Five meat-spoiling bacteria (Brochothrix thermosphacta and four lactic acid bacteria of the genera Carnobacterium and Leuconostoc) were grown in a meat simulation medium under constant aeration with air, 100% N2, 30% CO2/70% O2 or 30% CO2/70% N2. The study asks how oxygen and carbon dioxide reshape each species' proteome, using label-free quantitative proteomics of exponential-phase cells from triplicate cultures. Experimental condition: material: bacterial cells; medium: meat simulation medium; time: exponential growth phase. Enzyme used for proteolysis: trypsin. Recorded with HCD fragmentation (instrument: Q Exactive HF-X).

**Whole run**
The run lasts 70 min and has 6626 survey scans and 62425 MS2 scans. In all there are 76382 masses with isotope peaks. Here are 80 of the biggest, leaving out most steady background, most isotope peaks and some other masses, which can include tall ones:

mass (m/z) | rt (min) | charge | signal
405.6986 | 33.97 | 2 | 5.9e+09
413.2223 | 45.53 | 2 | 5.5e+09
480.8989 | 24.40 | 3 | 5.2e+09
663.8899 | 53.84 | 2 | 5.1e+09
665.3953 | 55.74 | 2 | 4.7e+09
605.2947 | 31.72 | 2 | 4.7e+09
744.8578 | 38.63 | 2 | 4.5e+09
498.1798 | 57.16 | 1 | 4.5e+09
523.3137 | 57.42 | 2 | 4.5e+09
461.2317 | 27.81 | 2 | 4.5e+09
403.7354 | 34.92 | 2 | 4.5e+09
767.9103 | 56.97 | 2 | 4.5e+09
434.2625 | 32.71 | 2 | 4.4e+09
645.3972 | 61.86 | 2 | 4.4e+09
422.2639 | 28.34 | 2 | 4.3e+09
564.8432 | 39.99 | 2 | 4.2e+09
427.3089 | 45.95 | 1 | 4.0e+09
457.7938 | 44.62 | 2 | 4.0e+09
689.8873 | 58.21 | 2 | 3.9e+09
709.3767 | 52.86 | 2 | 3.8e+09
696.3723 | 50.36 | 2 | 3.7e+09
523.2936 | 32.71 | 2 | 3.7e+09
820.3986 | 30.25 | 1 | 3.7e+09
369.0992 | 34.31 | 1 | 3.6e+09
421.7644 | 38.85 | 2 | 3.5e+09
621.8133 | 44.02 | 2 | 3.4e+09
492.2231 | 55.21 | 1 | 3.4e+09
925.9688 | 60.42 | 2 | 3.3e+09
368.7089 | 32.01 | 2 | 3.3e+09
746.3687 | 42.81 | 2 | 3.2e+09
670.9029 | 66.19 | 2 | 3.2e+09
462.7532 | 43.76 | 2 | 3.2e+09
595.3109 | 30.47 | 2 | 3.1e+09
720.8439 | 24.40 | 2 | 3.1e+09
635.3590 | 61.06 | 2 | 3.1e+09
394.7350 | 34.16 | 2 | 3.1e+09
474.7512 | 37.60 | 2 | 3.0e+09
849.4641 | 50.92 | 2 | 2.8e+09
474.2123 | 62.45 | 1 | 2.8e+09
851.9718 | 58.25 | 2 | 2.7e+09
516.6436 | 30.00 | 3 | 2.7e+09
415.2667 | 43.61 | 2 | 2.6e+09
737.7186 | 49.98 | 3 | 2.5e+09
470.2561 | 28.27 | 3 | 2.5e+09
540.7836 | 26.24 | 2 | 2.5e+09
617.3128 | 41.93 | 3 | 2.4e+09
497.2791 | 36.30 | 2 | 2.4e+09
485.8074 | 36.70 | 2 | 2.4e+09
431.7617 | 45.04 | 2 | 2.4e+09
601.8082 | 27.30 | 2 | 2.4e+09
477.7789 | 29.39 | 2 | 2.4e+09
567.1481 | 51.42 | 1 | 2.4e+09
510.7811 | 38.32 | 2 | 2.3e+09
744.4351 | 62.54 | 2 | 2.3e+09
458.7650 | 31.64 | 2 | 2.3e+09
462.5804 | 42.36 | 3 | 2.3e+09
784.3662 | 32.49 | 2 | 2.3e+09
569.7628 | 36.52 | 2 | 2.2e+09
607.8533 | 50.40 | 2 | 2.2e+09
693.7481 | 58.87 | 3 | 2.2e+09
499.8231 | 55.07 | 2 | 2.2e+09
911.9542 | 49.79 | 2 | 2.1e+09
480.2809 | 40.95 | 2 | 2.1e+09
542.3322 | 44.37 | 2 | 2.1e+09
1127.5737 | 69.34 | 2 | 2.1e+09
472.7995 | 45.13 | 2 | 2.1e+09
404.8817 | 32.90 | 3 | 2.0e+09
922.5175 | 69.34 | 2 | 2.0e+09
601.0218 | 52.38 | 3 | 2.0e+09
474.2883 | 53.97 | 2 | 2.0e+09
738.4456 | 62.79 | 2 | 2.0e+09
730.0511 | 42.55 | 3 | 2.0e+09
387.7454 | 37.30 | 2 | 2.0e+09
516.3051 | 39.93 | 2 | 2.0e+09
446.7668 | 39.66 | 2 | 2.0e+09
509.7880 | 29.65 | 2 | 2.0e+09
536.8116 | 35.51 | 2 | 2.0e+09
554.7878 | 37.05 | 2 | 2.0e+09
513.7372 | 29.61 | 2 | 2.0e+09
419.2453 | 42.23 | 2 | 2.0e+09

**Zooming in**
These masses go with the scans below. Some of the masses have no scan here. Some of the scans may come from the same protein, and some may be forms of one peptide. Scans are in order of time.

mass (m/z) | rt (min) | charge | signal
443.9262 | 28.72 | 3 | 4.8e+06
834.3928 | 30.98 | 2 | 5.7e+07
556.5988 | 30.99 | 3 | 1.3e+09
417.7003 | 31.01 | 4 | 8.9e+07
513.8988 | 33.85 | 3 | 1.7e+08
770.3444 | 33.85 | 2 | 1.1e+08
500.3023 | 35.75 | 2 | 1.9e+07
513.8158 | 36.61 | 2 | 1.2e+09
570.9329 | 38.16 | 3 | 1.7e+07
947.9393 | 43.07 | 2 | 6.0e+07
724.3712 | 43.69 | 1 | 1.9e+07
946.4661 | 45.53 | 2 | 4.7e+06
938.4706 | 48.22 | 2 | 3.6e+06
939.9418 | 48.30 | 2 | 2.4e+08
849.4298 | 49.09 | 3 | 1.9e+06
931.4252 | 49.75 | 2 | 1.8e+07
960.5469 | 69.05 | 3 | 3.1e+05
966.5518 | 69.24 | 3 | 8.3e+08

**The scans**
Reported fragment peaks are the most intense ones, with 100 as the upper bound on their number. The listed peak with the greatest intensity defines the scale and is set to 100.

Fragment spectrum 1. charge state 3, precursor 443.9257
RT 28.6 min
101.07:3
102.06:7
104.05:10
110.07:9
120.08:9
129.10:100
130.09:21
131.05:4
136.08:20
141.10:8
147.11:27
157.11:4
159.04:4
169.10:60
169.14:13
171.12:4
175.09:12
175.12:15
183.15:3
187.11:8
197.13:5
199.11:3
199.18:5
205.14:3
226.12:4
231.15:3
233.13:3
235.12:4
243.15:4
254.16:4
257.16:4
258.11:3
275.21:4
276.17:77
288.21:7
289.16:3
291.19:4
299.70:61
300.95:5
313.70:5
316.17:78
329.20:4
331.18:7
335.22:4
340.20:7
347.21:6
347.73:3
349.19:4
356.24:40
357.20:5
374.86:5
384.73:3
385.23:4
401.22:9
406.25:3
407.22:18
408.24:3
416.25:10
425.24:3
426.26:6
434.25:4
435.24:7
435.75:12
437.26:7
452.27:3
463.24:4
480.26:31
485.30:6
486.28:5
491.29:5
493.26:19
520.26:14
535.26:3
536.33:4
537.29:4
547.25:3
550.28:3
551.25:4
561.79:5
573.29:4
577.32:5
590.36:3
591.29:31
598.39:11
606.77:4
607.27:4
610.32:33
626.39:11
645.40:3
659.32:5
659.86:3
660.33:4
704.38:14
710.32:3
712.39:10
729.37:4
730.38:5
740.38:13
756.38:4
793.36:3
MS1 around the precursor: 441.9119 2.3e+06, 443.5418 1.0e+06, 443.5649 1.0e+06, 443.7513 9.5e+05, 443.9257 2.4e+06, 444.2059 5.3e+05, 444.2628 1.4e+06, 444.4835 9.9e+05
Ions assigned:
147.11 y1 +K
349.19 y2 +W(ox)
463.24 y3 +N
520.26 y4 +G
591.29 y5 +A
704.38 y6 +I
416.25 b3 +MRK
257.16 b4 2+ +P
626.39 b5 +I
313.70 b5 2+
491.29 b9 2+
129.10 y1-H2O
130.09 y1-NH3
331.18 y2-H2O
598.39 a5
104.05 imm. M
Peptide: MRKPIIAGNW(ox)K
Conf.: weak
Source protein: Triosephosphate isomerase (tpiA, A0AAW9K5N2), if the peptide is right

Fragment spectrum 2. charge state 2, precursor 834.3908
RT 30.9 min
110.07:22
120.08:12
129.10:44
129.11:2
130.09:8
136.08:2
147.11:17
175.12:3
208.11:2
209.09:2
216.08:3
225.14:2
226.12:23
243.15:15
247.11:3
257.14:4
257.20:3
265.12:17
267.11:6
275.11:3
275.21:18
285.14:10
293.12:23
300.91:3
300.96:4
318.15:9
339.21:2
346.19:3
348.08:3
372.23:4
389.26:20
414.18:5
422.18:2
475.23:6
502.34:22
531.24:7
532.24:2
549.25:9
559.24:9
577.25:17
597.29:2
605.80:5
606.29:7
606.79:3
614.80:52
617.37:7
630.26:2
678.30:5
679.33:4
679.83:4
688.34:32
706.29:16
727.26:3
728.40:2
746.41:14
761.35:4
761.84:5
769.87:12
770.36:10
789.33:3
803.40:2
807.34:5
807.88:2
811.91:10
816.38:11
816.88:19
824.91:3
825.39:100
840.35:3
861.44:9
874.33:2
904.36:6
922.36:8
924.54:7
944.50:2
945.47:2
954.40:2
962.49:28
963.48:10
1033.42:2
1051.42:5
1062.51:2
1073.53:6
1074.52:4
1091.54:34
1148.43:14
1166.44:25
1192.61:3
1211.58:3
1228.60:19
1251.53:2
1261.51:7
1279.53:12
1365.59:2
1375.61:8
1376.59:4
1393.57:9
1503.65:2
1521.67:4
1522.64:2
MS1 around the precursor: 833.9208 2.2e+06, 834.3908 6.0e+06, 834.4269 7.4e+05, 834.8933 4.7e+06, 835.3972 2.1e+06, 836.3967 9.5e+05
Ions assigned:
147.11 y1 +K
275.21 y2 +K
389.26 y3 +N
502.34 y4 +I
617.37 y5 +D
746.41 y6 +E
861.44 y7 +D
962.49 y8 +T
1091.54 y9 +E
1228.60 y10 +H
614.80 y10 2+
688.34 y11 2+ +F
769.87 y12 2+ +Y
293.12 b2 +EY
577.25 b4 +FH
706.29 b5 +E
807.34 b6 +T
922.36 b7 +D
1051.42 b8 +E
1166.44 b9 +D
1279.53 b10 +I
1393.57 b11 +N
1521.67 b12 +K
761.35 b12 2+
129.10 y1-H2O
130.09 y1-NH3
257.20 y2-H2O
372.23 y3-NH3
728.40 y6-H2O
945.47 y8-NH3
1073.53 y9-H2O
1074.52 y9-NH3
1211.58 y10-NH3
605.80 y10-H2O 2+
606.29 y10-NH3 2+
679.33 y11-H2O 2+
679.83 y11-NH3 2+
275.11 b2-H2O
422.18 b3-H2O
559.24 b4-H2O
789.33 b6-H2O
904.36 b7-H2O
1148.43 b9-H2O
1261.51 b10-H2O
1503.65 b12-H2O
265.12 a2
549.25 a4
678.30 a5
1251.53 a10
1365.59 a11
825.39 p-H2O 2+
243.15 NK internal
257.14 FH-CO internal
267.11 HE internal
285.14 FH internal
414.18 FHE internal
110.07 imm. H
120.08 imm. F
136.08 imm. Y
761.84 b12 2+ isotope
Peptide: EYFHETDEDINKK
Conf.: very strong
Source protein: Triosephosphate isomerase (tpiA, A0AAW9K5N2)

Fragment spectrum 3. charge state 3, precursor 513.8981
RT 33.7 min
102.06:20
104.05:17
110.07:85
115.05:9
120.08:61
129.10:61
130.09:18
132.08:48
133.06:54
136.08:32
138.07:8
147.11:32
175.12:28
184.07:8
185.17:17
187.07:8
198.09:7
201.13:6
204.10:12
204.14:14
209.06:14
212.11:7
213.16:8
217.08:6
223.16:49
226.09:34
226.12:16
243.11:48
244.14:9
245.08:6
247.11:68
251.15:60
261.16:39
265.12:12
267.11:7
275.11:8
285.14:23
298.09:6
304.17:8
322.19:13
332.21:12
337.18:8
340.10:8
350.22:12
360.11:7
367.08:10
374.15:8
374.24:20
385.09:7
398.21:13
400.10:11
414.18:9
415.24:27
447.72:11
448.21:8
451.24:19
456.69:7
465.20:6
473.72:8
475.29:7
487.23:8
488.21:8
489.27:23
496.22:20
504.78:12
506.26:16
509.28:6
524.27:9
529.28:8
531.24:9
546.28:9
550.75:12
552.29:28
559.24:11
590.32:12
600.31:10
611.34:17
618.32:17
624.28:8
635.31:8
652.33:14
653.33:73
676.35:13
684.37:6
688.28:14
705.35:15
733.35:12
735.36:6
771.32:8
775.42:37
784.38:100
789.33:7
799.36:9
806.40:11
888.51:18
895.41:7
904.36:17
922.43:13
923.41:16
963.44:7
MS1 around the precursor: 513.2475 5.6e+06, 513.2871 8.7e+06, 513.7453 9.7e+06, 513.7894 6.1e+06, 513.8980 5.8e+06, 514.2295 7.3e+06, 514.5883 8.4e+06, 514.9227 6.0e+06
Against scan 2, this peptide measures about 128.09 Da lighter. Recurring here: that scan's y1. Moved by the same mass: scan 2's y3 to 261.16 (y2 here), y4 to 374.24 (y3 here), y5 to 489.27 (y4 here), y6 to 618.32 (y5 here), y7 to 733.35 (y6 here).
Ions assigned:
147.11 y1 +K
261.16 y2 +N
374.24 y3 +I
489.27 y4 +D
618.32 y5 +E
733.35 y6 +D
963.44 y8 +ET
550.75 y9 2+ +H
624.28 y10 2+ +F
129.10 y1-H2O
130.09 y1-NH3
244.14 y2-NH3
600.31 y5-H2O
275.11 b2-H2O
559.24 b4-H2O
688.28 b5-H2O
789.33 b6-H2O
904.36 b7-H2O
102.06 a1
265.12 a2
360.11 DED internal
110.07 imm. H
120.08 imm. F
136.08 imm. Y
Peptide: EYFHETDEDINK
Conf.: very strong
Source protein: Triosephosphate isomerase (tpiA, A0AAW9K5N2)
Likely co-fragmented peptide: HLVFNPNGK (2+, m/z 513.29): y2 204.14, b2 251.15, b3 350.22, y4 415.24, y5 529.28, b5 611.34, y7 775.42, y8 888.51

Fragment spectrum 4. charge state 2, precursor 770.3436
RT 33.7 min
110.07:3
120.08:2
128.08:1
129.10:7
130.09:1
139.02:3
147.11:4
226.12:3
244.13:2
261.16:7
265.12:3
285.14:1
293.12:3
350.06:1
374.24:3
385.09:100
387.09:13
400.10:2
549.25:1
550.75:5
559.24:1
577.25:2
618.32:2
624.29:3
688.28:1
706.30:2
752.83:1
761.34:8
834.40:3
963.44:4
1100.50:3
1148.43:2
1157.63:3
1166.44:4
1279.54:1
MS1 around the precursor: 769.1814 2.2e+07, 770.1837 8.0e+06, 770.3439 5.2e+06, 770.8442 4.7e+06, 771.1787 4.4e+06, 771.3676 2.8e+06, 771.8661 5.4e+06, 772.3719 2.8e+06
Same neutral mass as scan 3, in a different charge state and at about the same time. Recurring here: scan 3's y1, y2, y3, y5, y8, y9 2+ and y10 2+.
Ions assigned:
147.11 y1 +K
261.16 y2 +N
374.24 y3 +I
618.32 y5 +ED
834.40 y7 +TD
963.44 y8 +E
1100.50 y9 +H
550.75 y9 2+
624.29 y10 2+ +F
293.12 b2 +EY
577.25 b4 +FH
706.30 b5 +E
1166.44 b9
1279.54 b10 +I
129.10 y1-H2O
130.09 y1-NH3
244.13 y2-NH3
559.24 b4-H2O
688.28 b5-H2O
1148.43 b9-H2O
265.12 a2
549.25 a4
761.34 p-H2O 2+
110.07 imm. H
120.08 imm. F
Peptide: EYFHETDEDINK
Conf.: very strong
Source protein: Triosephosphate isomerase (tpiA, A0AAW9K5N2)

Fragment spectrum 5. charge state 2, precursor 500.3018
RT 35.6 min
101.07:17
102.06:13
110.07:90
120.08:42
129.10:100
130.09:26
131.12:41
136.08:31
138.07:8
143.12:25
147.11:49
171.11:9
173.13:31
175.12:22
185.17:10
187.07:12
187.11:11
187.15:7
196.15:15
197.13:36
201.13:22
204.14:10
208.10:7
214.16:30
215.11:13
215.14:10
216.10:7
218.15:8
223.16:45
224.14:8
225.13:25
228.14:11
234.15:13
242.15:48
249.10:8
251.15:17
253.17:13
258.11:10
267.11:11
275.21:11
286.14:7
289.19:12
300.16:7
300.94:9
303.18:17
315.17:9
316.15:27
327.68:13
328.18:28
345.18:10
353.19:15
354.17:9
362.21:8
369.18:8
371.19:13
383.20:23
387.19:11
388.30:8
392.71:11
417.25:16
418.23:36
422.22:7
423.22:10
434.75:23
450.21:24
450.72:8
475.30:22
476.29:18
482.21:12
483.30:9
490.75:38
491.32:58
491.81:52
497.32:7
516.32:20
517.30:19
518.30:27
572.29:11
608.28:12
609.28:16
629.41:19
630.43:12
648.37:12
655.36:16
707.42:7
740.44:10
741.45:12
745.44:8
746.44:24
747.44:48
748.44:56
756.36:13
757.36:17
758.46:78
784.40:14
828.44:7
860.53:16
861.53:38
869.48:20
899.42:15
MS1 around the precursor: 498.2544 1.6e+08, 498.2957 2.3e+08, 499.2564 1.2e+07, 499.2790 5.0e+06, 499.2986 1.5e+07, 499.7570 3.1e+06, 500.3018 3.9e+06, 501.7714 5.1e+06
Ions assigned:
147.11 y1 +K
218.15 y2 +A
289.19 y3 +A
417.25 y4 +Q
516.32 y5 +V
629.41 y6 +L
758.46 y7 +E
242.15 b2 +LQ
129.10 y1-H2O
130.09 y1-NH3
201.13 y2-NH3
740.44 y7-H2O
869.48 y8-NH3
434.75 y8-H2O 2+
224.14 b2-H2O
225.13 b2-NH3
353.19 b3-H2O
354.17 b3-NH3
214.16 a2
101.07 imm. Q
102.06 imm. E
Peptide: LQELVQAAK
Conf.: very strong
Source protein: Triosephosphate isomerase (tpiA, A0AAW9K5N2)

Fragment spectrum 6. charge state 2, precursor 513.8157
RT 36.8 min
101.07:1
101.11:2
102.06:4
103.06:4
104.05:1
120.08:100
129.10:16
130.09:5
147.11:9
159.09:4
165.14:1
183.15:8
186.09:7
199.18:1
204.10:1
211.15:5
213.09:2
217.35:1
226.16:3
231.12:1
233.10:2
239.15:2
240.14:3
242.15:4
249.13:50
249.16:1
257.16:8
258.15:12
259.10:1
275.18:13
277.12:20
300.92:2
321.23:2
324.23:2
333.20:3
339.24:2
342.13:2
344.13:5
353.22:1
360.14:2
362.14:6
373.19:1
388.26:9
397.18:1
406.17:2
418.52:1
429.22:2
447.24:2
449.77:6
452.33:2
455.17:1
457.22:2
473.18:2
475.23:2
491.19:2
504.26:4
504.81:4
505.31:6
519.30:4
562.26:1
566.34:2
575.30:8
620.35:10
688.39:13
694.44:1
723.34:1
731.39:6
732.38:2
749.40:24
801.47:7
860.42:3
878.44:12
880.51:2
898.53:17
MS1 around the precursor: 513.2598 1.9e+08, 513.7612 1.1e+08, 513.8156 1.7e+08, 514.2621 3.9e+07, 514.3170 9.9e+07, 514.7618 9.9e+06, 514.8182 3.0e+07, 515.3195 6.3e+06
Ions assigned:
147.11 y1 +K
333.20 y2 +W
504.26 y4 +GN
575.30 y5 +A
688.39 y6 +I
801.47 y7 +I
898.53 y8 +P
449.77 y8 2+
226.16 b2 +KP
339.24 b3 +I
452.33 b4 +I
694.44 b7 +AGN
880.51 b8 +W
129.10 y1-H2O
130.09 y1-NH3
321.23 b3-H2O
101.11 a1
504.81 p-H2O 2+
159.09 imm. W
Peptide: KPIIAGNWK
Conf.: very strong
Source protein: Triosephosphate isomerase (tpiA, A0AAW9K5N2)
Likely co-fragmented peptide: FEETMIQK (2+, m/z 513.26): y2 275.18, b2 277.12, y3 388.26, b3 406.17, y4 519.30, y5 620.35, y6 749.40, y7 878.44

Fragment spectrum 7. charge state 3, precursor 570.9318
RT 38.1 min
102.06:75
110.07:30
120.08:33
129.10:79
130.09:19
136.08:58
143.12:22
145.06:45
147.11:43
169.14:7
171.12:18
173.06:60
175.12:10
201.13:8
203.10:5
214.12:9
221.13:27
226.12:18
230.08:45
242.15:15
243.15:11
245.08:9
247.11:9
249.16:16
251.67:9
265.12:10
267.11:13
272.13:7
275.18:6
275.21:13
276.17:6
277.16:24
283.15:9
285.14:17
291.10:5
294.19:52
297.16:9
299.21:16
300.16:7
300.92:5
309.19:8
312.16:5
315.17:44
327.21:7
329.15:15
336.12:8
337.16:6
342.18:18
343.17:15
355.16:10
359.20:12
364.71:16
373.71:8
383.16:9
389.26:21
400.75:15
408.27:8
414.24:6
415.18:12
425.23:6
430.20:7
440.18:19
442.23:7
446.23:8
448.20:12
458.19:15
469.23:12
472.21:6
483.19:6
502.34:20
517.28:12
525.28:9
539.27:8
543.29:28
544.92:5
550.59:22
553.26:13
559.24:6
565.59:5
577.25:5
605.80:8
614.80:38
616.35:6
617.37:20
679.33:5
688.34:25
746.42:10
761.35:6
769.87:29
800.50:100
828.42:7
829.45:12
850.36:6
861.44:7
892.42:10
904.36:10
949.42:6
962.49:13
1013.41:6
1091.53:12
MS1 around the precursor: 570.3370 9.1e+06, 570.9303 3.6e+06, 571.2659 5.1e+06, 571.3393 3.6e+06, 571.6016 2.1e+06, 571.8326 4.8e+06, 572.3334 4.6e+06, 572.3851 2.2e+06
Relative to scan 2, this peptide measures about 43.01 Da heavier. Recurring here: scan 2's y5, y6, y7, y8, y9, y10 2+, y11 2+ and y12 2+. Shifted by that mass: scan 2's b2 to 336.12, b6 to 850.36.
Ions assigned:
147.11 y1 +K
275.21 y2 +K
389.26 y3 +N
502.34 y4 +I
251.67 y4 2+
617.37 y5 +D
309.19 y5 2+
746.42 y6 +E
373.71 y6 2+
861.44 y7 +D
962.49 y8 +T
1091.53 y9 +E
614.80 y10 2+ +H
688.34 y11 2+ +F
769.87 y12 2+ +Y
173.06 b1 +(carb)-E
336.12 b2 +Y
850.36 b6
129.10 y1-H2O
130.09 y1-NH3
364.71 y6-H2O 2+
605.80 y10-H2O 2+
679.33 y11-H2O 2+
761.35 y12-NH3 2+
145.06 a1
343.17 DIN internal
448.20 YFH internal
483.19 HETD internal
577.25 YFHE internal
102.06 imm. E
110.07 imm. H
120.08 imm. F
136.08 imm. Y
Peptide: (carb)-EYFHETDEDINKK
Conf.: strong
Source protein: Triosephosphate isomerase (tpiA, A0AAW9K5N2)

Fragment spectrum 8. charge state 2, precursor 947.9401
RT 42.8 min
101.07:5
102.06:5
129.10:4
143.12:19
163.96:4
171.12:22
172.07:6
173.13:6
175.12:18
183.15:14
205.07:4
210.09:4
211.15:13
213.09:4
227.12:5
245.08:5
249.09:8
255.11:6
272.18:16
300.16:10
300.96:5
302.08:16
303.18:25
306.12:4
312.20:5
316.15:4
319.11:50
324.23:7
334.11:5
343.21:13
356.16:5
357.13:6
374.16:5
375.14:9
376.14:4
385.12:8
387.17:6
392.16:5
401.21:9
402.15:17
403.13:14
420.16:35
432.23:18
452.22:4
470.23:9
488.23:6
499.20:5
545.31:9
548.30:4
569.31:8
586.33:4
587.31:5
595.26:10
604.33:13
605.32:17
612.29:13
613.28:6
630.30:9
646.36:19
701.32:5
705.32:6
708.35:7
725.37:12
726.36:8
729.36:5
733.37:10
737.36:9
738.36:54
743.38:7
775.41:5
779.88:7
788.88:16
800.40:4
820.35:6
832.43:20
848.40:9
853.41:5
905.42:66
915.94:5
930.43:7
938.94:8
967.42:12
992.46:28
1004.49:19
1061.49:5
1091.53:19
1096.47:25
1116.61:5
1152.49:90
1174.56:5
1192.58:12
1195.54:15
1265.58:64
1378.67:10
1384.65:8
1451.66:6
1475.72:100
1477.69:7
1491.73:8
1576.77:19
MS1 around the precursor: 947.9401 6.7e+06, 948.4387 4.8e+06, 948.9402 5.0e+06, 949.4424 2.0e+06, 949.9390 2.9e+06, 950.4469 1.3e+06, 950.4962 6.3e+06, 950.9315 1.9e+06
Ions assigned:
175.12 y1 +R
303.18 y2 +Q
432.23 y3 +E
545.31 y4 +L
646.36 y5 +T
775.41 y6 +E
832.43 y7 +G
992.46 y8 +C(cam)
1152.49 y9 +C(cam)
1265.58 y10 +I
1378.67 y11 +I
1475.72 y12 +P
738.36 y12 2+
1576.77 y13 +T
788.88 y13 2+
172.07 b2 +NG
319.11 b3 +M(ox)
420.16 b4 +T
630.30 b6 +PI
743.38 b7 +I
729.36 y12-H2O 2+
779.88 y13-H2O 2+
853.41 y14-H2O 2+
255.11 b3-CH4SO
302.08 b3-NH3
402.15 b4-H2O
403.13 b4-NH3
499.20 b5-H2O
612.29 b6-H2O
613.28 b6-NH3
725.37 b7-H2O
726.36 b7-NH3
392.16 a4
915.94 p-CH4SO 2+
938.94 p-H2O 2+
183.15 PI-CO internal
205.07 GM(ox) internal
211.15 PI internal
249.09 M(ox)T internal
306.12 GM(ox)T internal
312.20 TPI internal
324.23 PII internal
401.21 GETL internal
101.07 imm. Q
102.06 imm. E
Peptide: NGM(ox)TPIIC(cam)C(cam)GETLEQR
Conf.: very strong
Source protein: Triosephosphate isomerase (tpiA, A0AAW9K5N2)
Likely co-fragmented peptide: SLDEGQAVEFDTEEGNR (2+, m/z 948.43): b3 316.15, b7 701.32, y6 705.32, y7 820.35, y8 967.42, y9 1096.47, y10 1195.54, y13 1451.66

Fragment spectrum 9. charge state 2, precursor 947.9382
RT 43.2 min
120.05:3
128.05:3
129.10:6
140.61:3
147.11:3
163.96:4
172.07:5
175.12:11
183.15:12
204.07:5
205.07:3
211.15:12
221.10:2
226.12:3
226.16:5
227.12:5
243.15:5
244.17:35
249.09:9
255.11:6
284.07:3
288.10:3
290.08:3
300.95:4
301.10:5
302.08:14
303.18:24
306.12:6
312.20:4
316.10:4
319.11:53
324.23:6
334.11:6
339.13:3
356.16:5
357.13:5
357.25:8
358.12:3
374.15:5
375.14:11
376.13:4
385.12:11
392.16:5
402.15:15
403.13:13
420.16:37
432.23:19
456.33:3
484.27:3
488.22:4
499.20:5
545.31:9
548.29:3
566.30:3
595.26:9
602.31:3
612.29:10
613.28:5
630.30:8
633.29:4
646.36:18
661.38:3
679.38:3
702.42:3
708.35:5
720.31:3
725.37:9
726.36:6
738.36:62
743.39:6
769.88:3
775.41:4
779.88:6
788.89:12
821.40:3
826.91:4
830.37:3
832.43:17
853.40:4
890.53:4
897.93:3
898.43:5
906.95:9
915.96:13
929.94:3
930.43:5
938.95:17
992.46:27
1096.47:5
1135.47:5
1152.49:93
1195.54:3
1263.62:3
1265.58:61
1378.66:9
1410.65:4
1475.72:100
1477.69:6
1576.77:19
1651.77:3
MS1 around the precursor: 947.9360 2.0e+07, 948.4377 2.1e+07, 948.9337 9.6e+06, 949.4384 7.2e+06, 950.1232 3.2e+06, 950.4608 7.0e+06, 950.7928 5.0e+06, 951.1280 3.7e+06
Same precursor as scan 8 and at about the same time. The peaks in common include that scan's y8, y9, y10, y11, y12, y12 2+, y13 and y13 2+.
Ions assigned:
175.12 y1 +R
303.18 y2 +Q
432.23 y3 +E
545.31 y4 +L
646.36 y5 +T
775.41 y6 +E
832.43 y7 +G
992.46 y8 +C(cam)
1152.49 y9 +C(cam)
1265.58 y10 +I
633.29 y10 2+
1378.66 y11 +I
1475.72 y12 +P
738.36 y12 2+
1576.77 y13 +T
788.89 y13 2+
172.07 b2 +NG
319.11 b3 +M(ox)
420.16 b4 +T
630.30 b6 +PI
743.39 b7 +I
488.22 y8-NH3 2+
1135.47 y9-NH3
779.88 y13-H2O 2+
853.40 y14-H2O 2+
255.11 b3-CH4SO
301.10 b3-H2O
302.08 b3-NH3
356.16 b4-CH4SO
402.15 b4-H2O
403.13 b4-NH3
499.20 b5-H2O
566.30 b6-CH4SO
612.29 b6-H2O
613.28 b6-NH3
679.38 b7-CH4SO
725.37 b7-H2O
726.36 b7-NH3
392.16 a4
602.31 a6
183.15 PI-CO internal
205.07 GM(ox) internal
211.15 PI internal
221.10 M(ox)T-CO internal
249.09 M(ox)T internal
288.10 GM(ox)T-H2O internal
306.12 GM(ox)T internal
312.20 TPI internal
324.23 PII internal
484.27 PIIC(cam) internal
Peptide: NGM(ox)TPIIC(cam)C(cam)GETLEQR
Conf.: very strong
Source protein: Triosephosphate isomerase (tpiA, A0AAW9K5N2)

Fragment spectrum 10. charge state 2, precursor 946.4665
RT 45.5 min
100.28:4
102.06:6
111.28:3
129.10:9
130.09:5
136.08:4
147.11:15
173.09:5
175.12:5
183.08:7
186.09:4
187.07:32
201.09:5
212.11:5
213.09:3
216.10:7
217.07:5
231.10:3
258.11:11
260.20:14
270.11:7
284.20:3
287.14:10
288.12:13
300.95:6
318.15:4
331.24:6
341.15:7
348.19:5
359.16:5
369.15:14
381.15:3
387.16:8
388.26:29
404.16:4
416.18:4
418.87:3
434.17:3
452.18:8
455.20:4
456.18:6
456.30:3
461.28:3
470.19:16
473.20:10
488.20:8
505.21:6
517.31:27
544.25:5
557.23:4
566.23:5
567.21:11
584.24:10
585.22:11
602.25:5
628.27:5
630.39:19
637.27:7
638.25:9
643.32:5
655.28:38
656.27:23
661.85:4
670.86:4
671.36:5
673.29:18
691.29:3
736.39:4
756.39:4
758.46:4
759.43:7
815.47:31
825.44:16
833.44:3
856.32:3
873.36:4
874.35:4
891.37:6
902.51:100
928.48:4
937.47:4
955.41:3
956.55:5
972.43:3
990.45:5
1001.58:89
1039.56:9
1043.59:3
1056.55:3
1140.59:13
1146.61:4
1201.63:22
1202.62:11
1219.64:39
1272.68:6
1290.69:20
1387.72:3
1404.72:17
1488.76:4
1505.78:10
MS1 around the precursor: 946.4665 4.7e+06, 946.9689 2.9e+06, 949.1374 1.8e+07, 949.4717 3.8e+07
Ions assigned:
147.11 y1 +K
260.20 y2 +L
331.24 y3 +A
388.26 y4 +G
517.31 y5 +E
630.39 y6 +I
758.46 y7 +Q
815.47 y8 +G
902.51 y9 +S
1001.58 y10 +V
1219.64 y11 +W(diox)
1290.69 y12 +A
1404.72 y13 +N
1505.78 y14 +T
201.09 b2 +EA
258.11 b3 +G
387.16 b4 +E
488.20 b5 +T
602.25 b6 +N
673.29 b7 +A
891.37 b8 +W(diox)
129.10 y1-H2O
130.09 y1-NH3
1201.63 y11-H2O
1202.62 y11-NH3
1272.68 y12-H2O
1387.72 y13-NH3
1488.76 y14-NH3
183.08 b2-H2O
369.15 b4-H2O
470.19 b5-H2O
584.24 b6-H2O
585.22 b6-NH3
655.28 b7-H2O
656.27 b7-NH3
873.36 b8-H2O
972.43 b9-H2O
102.06 a1
173.09 a2
359.16 a4
937.47 p-H2O 2+
186.09 NA internal
187.07 GE internal
213.09 ET-H2O internal
216.10 TN internal
231.10 ET internal
270.11 GET-H2O internal
287.14 TNA internal
288.12 GET internal
318.15 W(diox)V internal
404.16 NAW(diox) internal
416.18 ETNA internal
505.21 TNAW(diox) internal
Peptide: EAGETNAW(diox)VSGQIEGALK
Conf.: strong
Source protein: Triosephosphate isomerase (tpiA, A0AAW9K5N2)

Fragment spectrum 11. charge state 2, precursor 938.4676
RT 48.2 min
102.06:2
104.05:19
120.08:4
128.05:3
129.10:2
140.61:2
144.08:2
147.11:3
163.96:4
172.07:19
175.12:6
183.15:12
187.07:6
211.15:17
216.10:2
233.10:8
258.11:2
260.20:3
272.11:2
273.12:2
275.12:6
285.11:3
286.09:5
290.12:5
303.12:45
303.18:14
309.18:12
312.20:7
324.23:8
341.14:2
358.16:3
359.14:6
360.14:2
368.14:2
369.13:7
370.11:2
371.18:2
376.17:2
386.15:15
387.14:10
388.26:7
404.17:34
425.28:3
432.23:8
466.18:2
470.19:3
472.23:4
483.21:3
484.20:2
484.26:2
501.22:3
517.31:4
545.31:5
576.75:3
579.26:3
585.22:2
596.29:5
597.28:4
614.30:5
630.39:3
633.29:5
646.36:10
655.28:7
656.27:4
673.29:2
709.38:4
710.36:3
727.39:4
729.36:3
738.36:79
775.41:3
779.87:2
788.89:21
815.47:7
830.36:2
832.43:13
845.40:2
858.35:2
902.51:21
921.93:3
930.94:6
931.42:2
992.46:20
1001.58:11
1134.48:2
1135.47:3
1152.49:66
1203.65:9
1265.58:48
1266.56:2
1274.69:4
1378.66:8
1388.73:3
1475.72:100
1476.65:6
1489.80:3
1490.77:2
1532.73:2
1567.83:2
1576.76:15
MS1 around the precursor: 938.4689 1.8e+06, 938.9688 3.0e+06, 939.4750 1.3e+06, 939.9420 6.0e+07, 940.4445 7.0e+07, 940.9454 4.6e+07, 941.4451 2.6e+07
Ions assigned:
147.11 y1 +K
260.20 y2 +L
388.26 y4 +GA
517.31 y5 +E
630.39 y6 +I
815.47 y8 +GQ
902.51 y9 +S
1001.58 y10 +V
1203.65 y11 +W(ox)
1274.69 y12 +A
1388.73 y13 +N
258.11 b3 +EAG
673.29 b7
129.10 y1-H2O
470.19 b5-H2O
585.22 b6-NH3
655.28 b7-H2O
102.06 a1
Peptide: EAGETNAW(ox)VSGQIEGALK
Conf.: weak
Source protein: Triosephosphate isomerase (tpiA, A0AAW9K5N2), if the peptide is right

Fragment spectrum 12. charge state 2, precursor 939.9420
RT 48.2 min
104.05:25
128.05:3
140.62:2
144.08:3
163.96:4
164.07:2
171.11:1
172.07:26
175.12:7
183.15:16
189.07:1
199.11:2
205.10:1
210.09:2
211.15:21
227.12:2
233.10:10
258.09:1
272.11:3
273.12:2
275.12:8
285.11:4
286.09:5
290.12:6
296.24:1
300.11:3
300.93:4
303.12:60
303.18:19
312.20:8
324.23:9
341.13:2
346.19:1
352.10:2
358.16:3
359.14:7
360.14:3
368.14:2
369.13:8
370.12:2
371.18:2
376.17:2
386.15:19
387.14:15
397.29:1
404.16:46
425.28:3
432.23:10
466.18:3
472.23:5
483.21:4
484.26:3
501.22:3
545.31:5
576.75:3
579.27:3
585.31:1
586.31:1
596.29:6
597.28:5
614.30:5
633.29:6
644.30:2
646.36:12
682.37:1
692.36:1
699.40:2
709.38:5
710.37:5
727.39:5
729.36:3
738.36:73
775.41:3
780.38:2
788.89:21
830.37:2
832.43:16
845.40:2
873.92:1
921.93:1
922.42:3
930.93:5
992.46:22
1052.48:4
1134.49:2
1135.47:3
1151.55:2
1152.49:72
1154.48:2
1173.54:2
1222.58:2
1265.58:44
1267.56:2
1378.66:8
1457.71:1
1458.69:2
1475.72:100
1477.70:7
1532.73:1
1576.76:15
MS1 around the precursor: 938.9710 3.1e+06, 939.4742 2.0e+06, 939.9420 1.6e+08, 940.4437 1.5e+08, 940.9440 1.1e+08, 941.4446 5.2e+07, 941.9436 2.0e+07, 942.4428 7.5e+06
Against scan 9, this peptide measures about 15.99 Da lighter. Recurring here: scan 9's y9, y10, y10 2+, y11, y12, y12 2+, y13 and y13 2+. Moved by the same mass: scan 9's b3 to 303.12, b4 to 404.16, b6 to 614.30, b7 to 727.39.
Ions assigned:
175.12 y1 +R
303.18 y2 +Q
432.23 y3 +E
545.31 y4 +L
646.36 y5 +T
775.41 y6 +E
832.43 y7 +G
992.46 y8 +C(cam)
1152.49 y9 +C(cam)
576.75 y9 2+
1265.58 y10 +I
633.29 y10 2+
1378.66 y11 +I
1475.72 y12 +P
738.36 y12 2+
1576.76 y13 +T
788.89 y13 2+
172.07 b2 +NG
303.12 b3 +M
404.16 b4 +T
501.22 b5 +P
614.30 b6 +I
727.39 b7 +I
1134.49 y9-H2O
1135.47 y9-NH3
1457.71 y12-H2O
1458.69 y12-NH3
729.36 y12-H2O 2+
845.40 y14-H2O 2+
873.92 y15-H2O 2+
285.11 b3-H2O
286.09 b3-NH3
386.15 b4-H2O
387.14 b4-NH3
483.21 b5-H2O
596.29 b6-H2O
597.28 b6-NH3
709.38 b7-H2O
710.37 b7-NH3
144.08 a2
275.12 a3
376.17 a4
586.31 a6
699.40 a7
930.93 p-H2O 2+
171.11 TP-CO internal
183.15 PI-CO internal
189.07 GM internal
199.11 TP internal
205.10 MT-CO internal
211.15 PI internal
233.10 MT internal
272.11 GMT-H2O internal
290.12 GMT internal
312.20 TPI internal
324.23 PII internal
425.28 TPII internal
484.26 PIIC(cam) internal
644.30 PIIC(cam)C(cam) internal
104.05 imm. M
Peptide: NGMTPIIC(cam)C(cam)GETLEQR
Conf.: very strong
Source protein: Triosephosphate isomerase (tpiA, A0AAW9K5N2)

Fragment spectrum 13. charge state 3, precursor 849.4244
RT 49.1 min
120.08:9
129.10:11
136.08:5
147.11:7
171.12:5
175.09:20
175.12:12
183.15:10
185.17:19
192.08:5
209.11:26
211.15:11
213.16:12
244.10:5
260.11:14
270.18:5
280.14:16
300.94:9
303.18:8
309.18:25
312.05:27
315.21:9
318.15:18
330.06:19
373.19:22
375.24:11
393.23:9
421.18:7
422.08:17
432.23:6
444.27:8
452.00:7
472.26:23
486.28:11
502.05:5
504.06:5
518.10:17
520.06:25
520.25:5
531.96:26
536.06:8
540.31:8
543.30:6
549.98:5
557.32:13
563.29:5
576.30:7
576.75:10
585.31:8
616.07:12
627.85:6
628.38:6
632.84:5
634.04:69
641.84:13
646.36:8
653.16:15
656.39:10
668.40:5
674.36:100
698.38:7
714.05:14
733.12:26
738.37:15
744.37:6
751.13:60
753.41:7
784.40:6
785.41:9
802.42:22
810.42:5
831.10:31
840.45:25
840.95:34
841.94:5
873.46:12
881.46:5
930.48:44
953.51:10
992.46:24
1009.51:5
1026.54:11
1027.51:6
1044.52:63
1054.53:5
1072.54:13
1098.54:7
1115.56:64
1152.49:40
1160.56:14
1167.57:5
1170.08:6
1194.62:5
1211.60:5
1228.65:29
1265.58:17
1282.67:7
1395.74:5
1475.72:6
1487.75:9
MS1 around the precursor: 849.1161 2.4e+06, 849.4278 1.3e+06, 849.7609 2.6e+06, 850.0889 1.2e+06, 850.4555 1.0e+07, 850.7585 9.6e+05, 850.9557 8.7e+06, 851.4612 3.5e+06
Relative to scan 12, this peptide measures about 667.38 Da heavier. The peaks in common include scan 12's y3, y5, y8, y9, y9 2+, y10, y12 and y12 2+.
Ions assigned:
175.12 y1 +R
303.18 y2 +Q
432.23 y3 +E
646.36 y5 +TL
992.46 y8 +C(cam)GE
1152.49 y9 +C(cam)
576.75 y9 2+
1265.58 y10 +I
1475.72 y12 +PI
738.37 y12 2+
209.11 b2 +AH
280.14 b3 +A
393.23 b4 +I
668.40 b6 +FK
1054.53 b10-NH3
576.30 b11-NH3 2+
632.84 b12-NH3 2+
120.08 imm. F
Peptide: AHAIFKNGMTPIIC(cam)C(cam)GETLEQR
Conf.: very strong
Source protein: Triosephosphate isomerase (tpiA, A0AAW9K5N2)

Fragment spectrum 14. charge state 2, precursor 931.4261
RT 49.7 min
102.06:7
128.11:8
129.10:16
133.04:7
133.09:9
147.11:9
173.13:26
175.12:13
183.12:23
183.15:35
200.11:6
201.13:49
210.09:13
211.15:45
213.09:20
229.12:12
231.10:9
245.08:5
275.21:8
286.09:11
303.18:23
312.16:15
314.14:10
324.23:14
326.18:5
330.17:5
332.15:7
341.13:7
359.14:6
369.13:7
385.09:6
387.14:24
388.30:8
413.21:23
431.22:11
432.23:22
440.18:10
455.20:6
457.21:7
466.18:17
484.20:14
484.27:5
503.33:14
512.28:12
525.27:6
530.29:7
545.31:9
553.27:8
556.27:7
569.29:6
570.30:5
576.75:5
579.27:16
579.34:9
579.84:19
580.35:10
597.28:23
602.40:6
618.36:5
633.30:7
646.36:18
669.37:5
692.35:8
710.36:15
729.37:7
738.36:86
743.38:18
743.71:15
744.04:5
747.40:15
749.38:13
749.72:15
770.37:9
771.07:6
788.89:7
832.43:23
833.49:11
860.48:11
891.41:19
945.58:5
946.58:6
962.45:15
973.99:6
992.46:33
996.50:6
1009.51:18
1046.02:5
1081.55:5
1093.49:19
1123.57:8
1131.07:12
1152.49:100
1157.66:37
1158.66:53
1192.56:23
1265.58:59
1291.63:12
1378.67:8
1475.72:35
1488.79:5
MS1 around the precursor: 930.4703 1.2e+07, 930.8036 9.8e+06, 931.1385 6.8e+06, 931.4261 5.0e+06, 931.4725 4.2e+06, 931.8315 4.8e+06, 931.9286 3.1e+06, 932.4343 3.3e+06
Relative to scan 12, the neutral mass is about 17.03 Da lighter. Recurring here: scan 12's y9, y9 2+, y10, y10 2+, y11, y12, y12 2+ and y13 2+. Shifted by that mass: that scan's b3 to 286.09, b4 to 387.14, b5 to 484.20, b6 to 597.28, b7 to 710.36.
Ions assigned:
175.12 y1 +R
303.18 y2 +Q
432.23 y3 +E
545.31 y4 +L
646.36 y5 +T
832.43 y7 +GE
992.46 y8 +C(cam)
1152.49 y9 +C(cam)
576.75 y9 2+
1265.58 y10 +I
633.30 y10 2+
1378.67 y11 +I
1475.72 y12 +P
738.36 y12 2+
788.89 y13 2+ +T
286.09 b3 +N(-nh3)GM
387.14 b4 +T
484.20 b5 +P
597.28 b6 +I
710.36 b7 +I
369.13 b4-H2O
466.18 b5-H2O
579.27 b6-H2O
692.35 b7-H2O
324.23 PII internal
484.27 PIIC(cam) internal
102.06 imm. E
133.04 imm. C(cam)
Peptide: N(-nh3)GMTPIIC(cam)C(cam)GETLEQR
Conf.: moderate
Source protein: Triosephosphate isomerase (tpiA, A0AAW9K5N2), if the peptide is right

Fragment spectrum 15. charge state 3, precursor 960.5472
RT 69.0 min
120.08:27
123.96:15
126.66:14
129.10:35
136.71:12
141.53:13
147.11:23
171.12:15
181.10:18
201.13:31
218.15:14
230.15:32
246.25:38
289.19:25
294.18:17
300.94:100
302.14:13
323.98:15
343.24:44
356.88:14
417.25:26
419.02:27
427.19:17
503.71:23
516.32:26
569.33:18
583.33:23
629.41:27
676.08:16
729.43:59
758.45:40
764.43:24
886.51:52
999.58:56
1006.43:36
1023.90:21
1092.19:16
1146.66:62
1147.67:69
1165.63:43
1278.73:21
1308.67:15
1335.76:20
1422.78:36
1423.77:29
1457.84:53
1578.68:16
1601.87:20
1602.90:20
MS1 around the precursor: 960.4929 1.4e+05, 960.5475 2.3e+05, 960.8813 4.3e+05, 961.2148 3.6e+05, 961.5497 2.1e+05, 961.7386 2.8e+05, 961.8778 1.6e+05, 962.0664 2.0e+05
Ions assigned:
147.11 y1 +K
218.15 y2 +A
289.19 y3 +A
417.25 y4 +Q
516.32 y5 +V
629.41 y6 +L
758.45 y7 +E
886.51 y8 +Q
999.58 y9 +L
1146.66 y10 +F
1457.84 y13 +PTL
729.43 y13 2+
1601.87 y15 +GS
230.15 b2 +TK
343.24 b3 +I
1165.63 b12
583.33 b12 2+
1278.73 b13 +I
1335.76 b14 +G
1422.78 b15 +S
129.10 y1-H2O
201.13 y2-NH3
764.43 y14-NH3 2+
171.12 AV internal
120.08 imm. F
1147.67 y10 isotope
Peptide: TKIPANSAVD(-h2o)SVIGSPTLFLQELVQAAK
Conf.: weak
Other contenders: TKIPANS(-h2o)AVDSVIGSPTLFLQELVQAAK (very weak); TKIPANSAVDS(-h2o)VIGSPTLFLQELVQAAK (very weak)
The fragments leave the site open.
Source protein: Triosephosphate isomerase (tpiA, A0AAW9K5N2)

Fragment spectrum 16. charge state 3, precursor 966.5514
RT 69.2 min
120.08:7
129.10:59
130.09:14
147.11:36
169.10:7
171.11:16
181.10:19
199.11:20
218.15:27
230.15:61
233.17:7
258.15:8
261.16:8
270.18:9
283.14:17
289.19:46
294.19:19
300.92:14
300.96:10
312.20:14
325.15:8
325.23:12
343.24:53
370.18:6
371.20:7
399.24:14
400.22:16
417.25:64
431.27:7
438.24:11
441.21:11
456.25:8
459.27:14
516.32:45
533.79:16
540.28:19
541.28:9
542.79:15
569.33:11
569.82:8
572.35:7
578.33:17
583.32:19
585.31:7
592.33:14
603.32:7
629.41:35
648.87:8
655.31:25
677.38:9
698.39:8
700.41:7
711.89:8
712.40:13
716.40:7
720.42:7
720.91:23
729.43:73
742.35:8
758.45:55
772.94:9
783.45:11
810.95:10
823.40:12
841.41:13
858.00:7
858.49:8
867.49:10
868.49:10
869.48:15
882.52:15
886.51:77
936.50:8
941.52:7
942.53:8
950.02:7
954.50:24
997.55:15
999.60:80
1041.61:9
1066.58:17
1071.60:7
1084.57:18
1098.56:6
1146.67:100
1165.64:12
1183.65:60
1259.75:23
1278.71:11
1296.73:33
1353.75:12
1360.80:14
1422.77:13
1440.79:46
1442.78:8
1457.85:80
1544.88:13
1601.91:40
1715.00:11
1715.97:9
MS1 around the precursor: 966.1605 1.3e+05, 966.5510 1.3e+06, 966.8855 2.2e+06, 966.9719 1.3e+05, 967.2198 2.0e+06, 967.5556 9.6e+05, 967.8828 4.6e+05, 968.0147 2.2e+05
Against scan 5, the neutral mass is about 1898.04 Da heavier. Shared peaks include that scan's y1, y2, y3, y4, y5, y6 and y7.
Ions assigned:
147.11 y1 +K
218.15 y2 +A
289.19 y3 +A
417.25 y4 +Q
516.32 y5 +V
629.41 y6 +L
758.45 y7 +E
886.51 y8 +Q
999.60 y9 +L
1146.67 y10 +F
1259.75 y11 +L
1360.80 y12 +T
1457.85 y13 +P
729.43 y13 2+
1544.88 y14 +S
772.94 y14 2+
1601.91 y15 +G
1715.00 y16 +I
858.00 y16 2+
230.15 b2 +TK
343.24 b3 +I
712.40 b7
783.45 b8 +A
882.52 b9 +V
997.55 b10 +D
1084.57 b11 +S
542.79 b11 2+
1183.65 b12 +V
592.33 b12 2+
1296.73 b13 +I
648.87 b13 2+
1353.75 b14 +G
677.38 b14 2+
1440.79 b15 +S
950.02 b19 2+
129.10 y1-H2O
130.09 y1-NH3
399.24 y4-H2O
400.22 y4-NH3
868.49 y8-H2O
869.48 y8-NH3
720.42 y13-H2O 2+
325.23 b3-H2O
1066.58 b11-H2O
533.79 b11-H2O 2+
1165.64 b12-H2O
583.32 b12-H2O 2+
1278.71 b13-H2O
1422.77 b15-H2O
711.89 b15-H2O 2+
810.95 b17-H2O 2+
867.49 b18-H2O 2+
169.10 PA internal
171.11 AV internal
181.10 PT-H2O internal
199.11 PT internal
233.17 LF-CO internal
258.15 SAV internal
261.16 LF internal
270.18 VIG internal
283.14 PAN internal
294.19 PTL-H2O internal
312.20 PTL internal
370.18 PANS internal
371.20 LQE internal
441.21 PANSA internal
459.27 PTLF internal
540.28 PANSAV internal
572.35 PTLFL internal
120.08 imm. F
Peptide: TKIPANSAVDSVIGSPTLFLQELVQAAK
Conf.: very strong
Source protein: Triosephosphate isomerase (tpiA, A0AAW9K5N2)

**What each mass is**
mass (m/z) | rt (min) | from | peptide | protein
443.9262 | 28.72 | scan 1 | MRKPIIAGNW(ox)K (only a guess) | tpiA, if the peptide is right
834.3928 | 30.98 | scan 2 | EYFHETDEDINKK | tpiA
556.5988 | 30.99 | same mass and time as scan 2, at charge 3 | EYFHETDEDINKK | tpiA
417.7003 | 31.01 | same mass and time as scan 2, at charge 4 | EYFHETDEDINKK | tpiA
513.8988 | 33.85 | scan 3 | EYFHETDEDINK | tpiA
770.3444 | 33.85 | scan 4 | EYFHETDEDINK | tpiA
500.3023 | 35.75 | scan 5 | LQELVQAAK | tpiA
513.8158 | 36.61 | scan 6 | KPIIAGNWK | tpiA
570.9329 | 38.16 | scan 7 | (carb)-EYFHETDEDINKK | tpiA
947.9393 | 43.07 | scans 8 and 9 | NGM(ox)TPIIC(cam)C(cam)GETLEQR | tpiA
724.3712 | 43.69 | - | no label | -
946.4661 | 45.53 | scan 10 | EAGETNAW(diox)VSGQIEGALK | tpiA
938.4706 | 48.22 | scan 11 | EAGETNAW(ox)VSGQIEGALK (only a guess) | tpiA, if the peptide is right
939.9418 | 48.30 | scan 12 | NGMTPIIC(cam)C(cam)GETLEQR | tpiA
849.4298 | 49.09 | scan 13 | AHAIFKNGMTPIIC(cam)C(cam)GETLEQR | tpiA
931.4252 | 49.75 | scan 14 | N(-nh3)GMTPIIC(cam)C(cam)GETLEQR (uncertain) | tpiA, if the peptide is right
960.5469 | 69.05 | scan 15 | TKIPANSAVD(-h2o)SVIGSPTLFLQELVQAAK (site uncertain) | tpiA
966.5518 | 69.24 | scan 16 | TKIPANSAVDSVIGSPTLFLQELVQAAK | tpiA

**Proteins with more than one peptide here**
- Scans 2, 3, 4, 5, 6, 7, 8, 9, 10, 12, 13, 15 and 16: 8 peptides of Triosephosphate isomerase (tpiA, A0AAW9K5N2). These scans cover residues 3-11, 28-55 and 100-152 of its 251 residues. Scans 1, 11 and 14 may belong here too.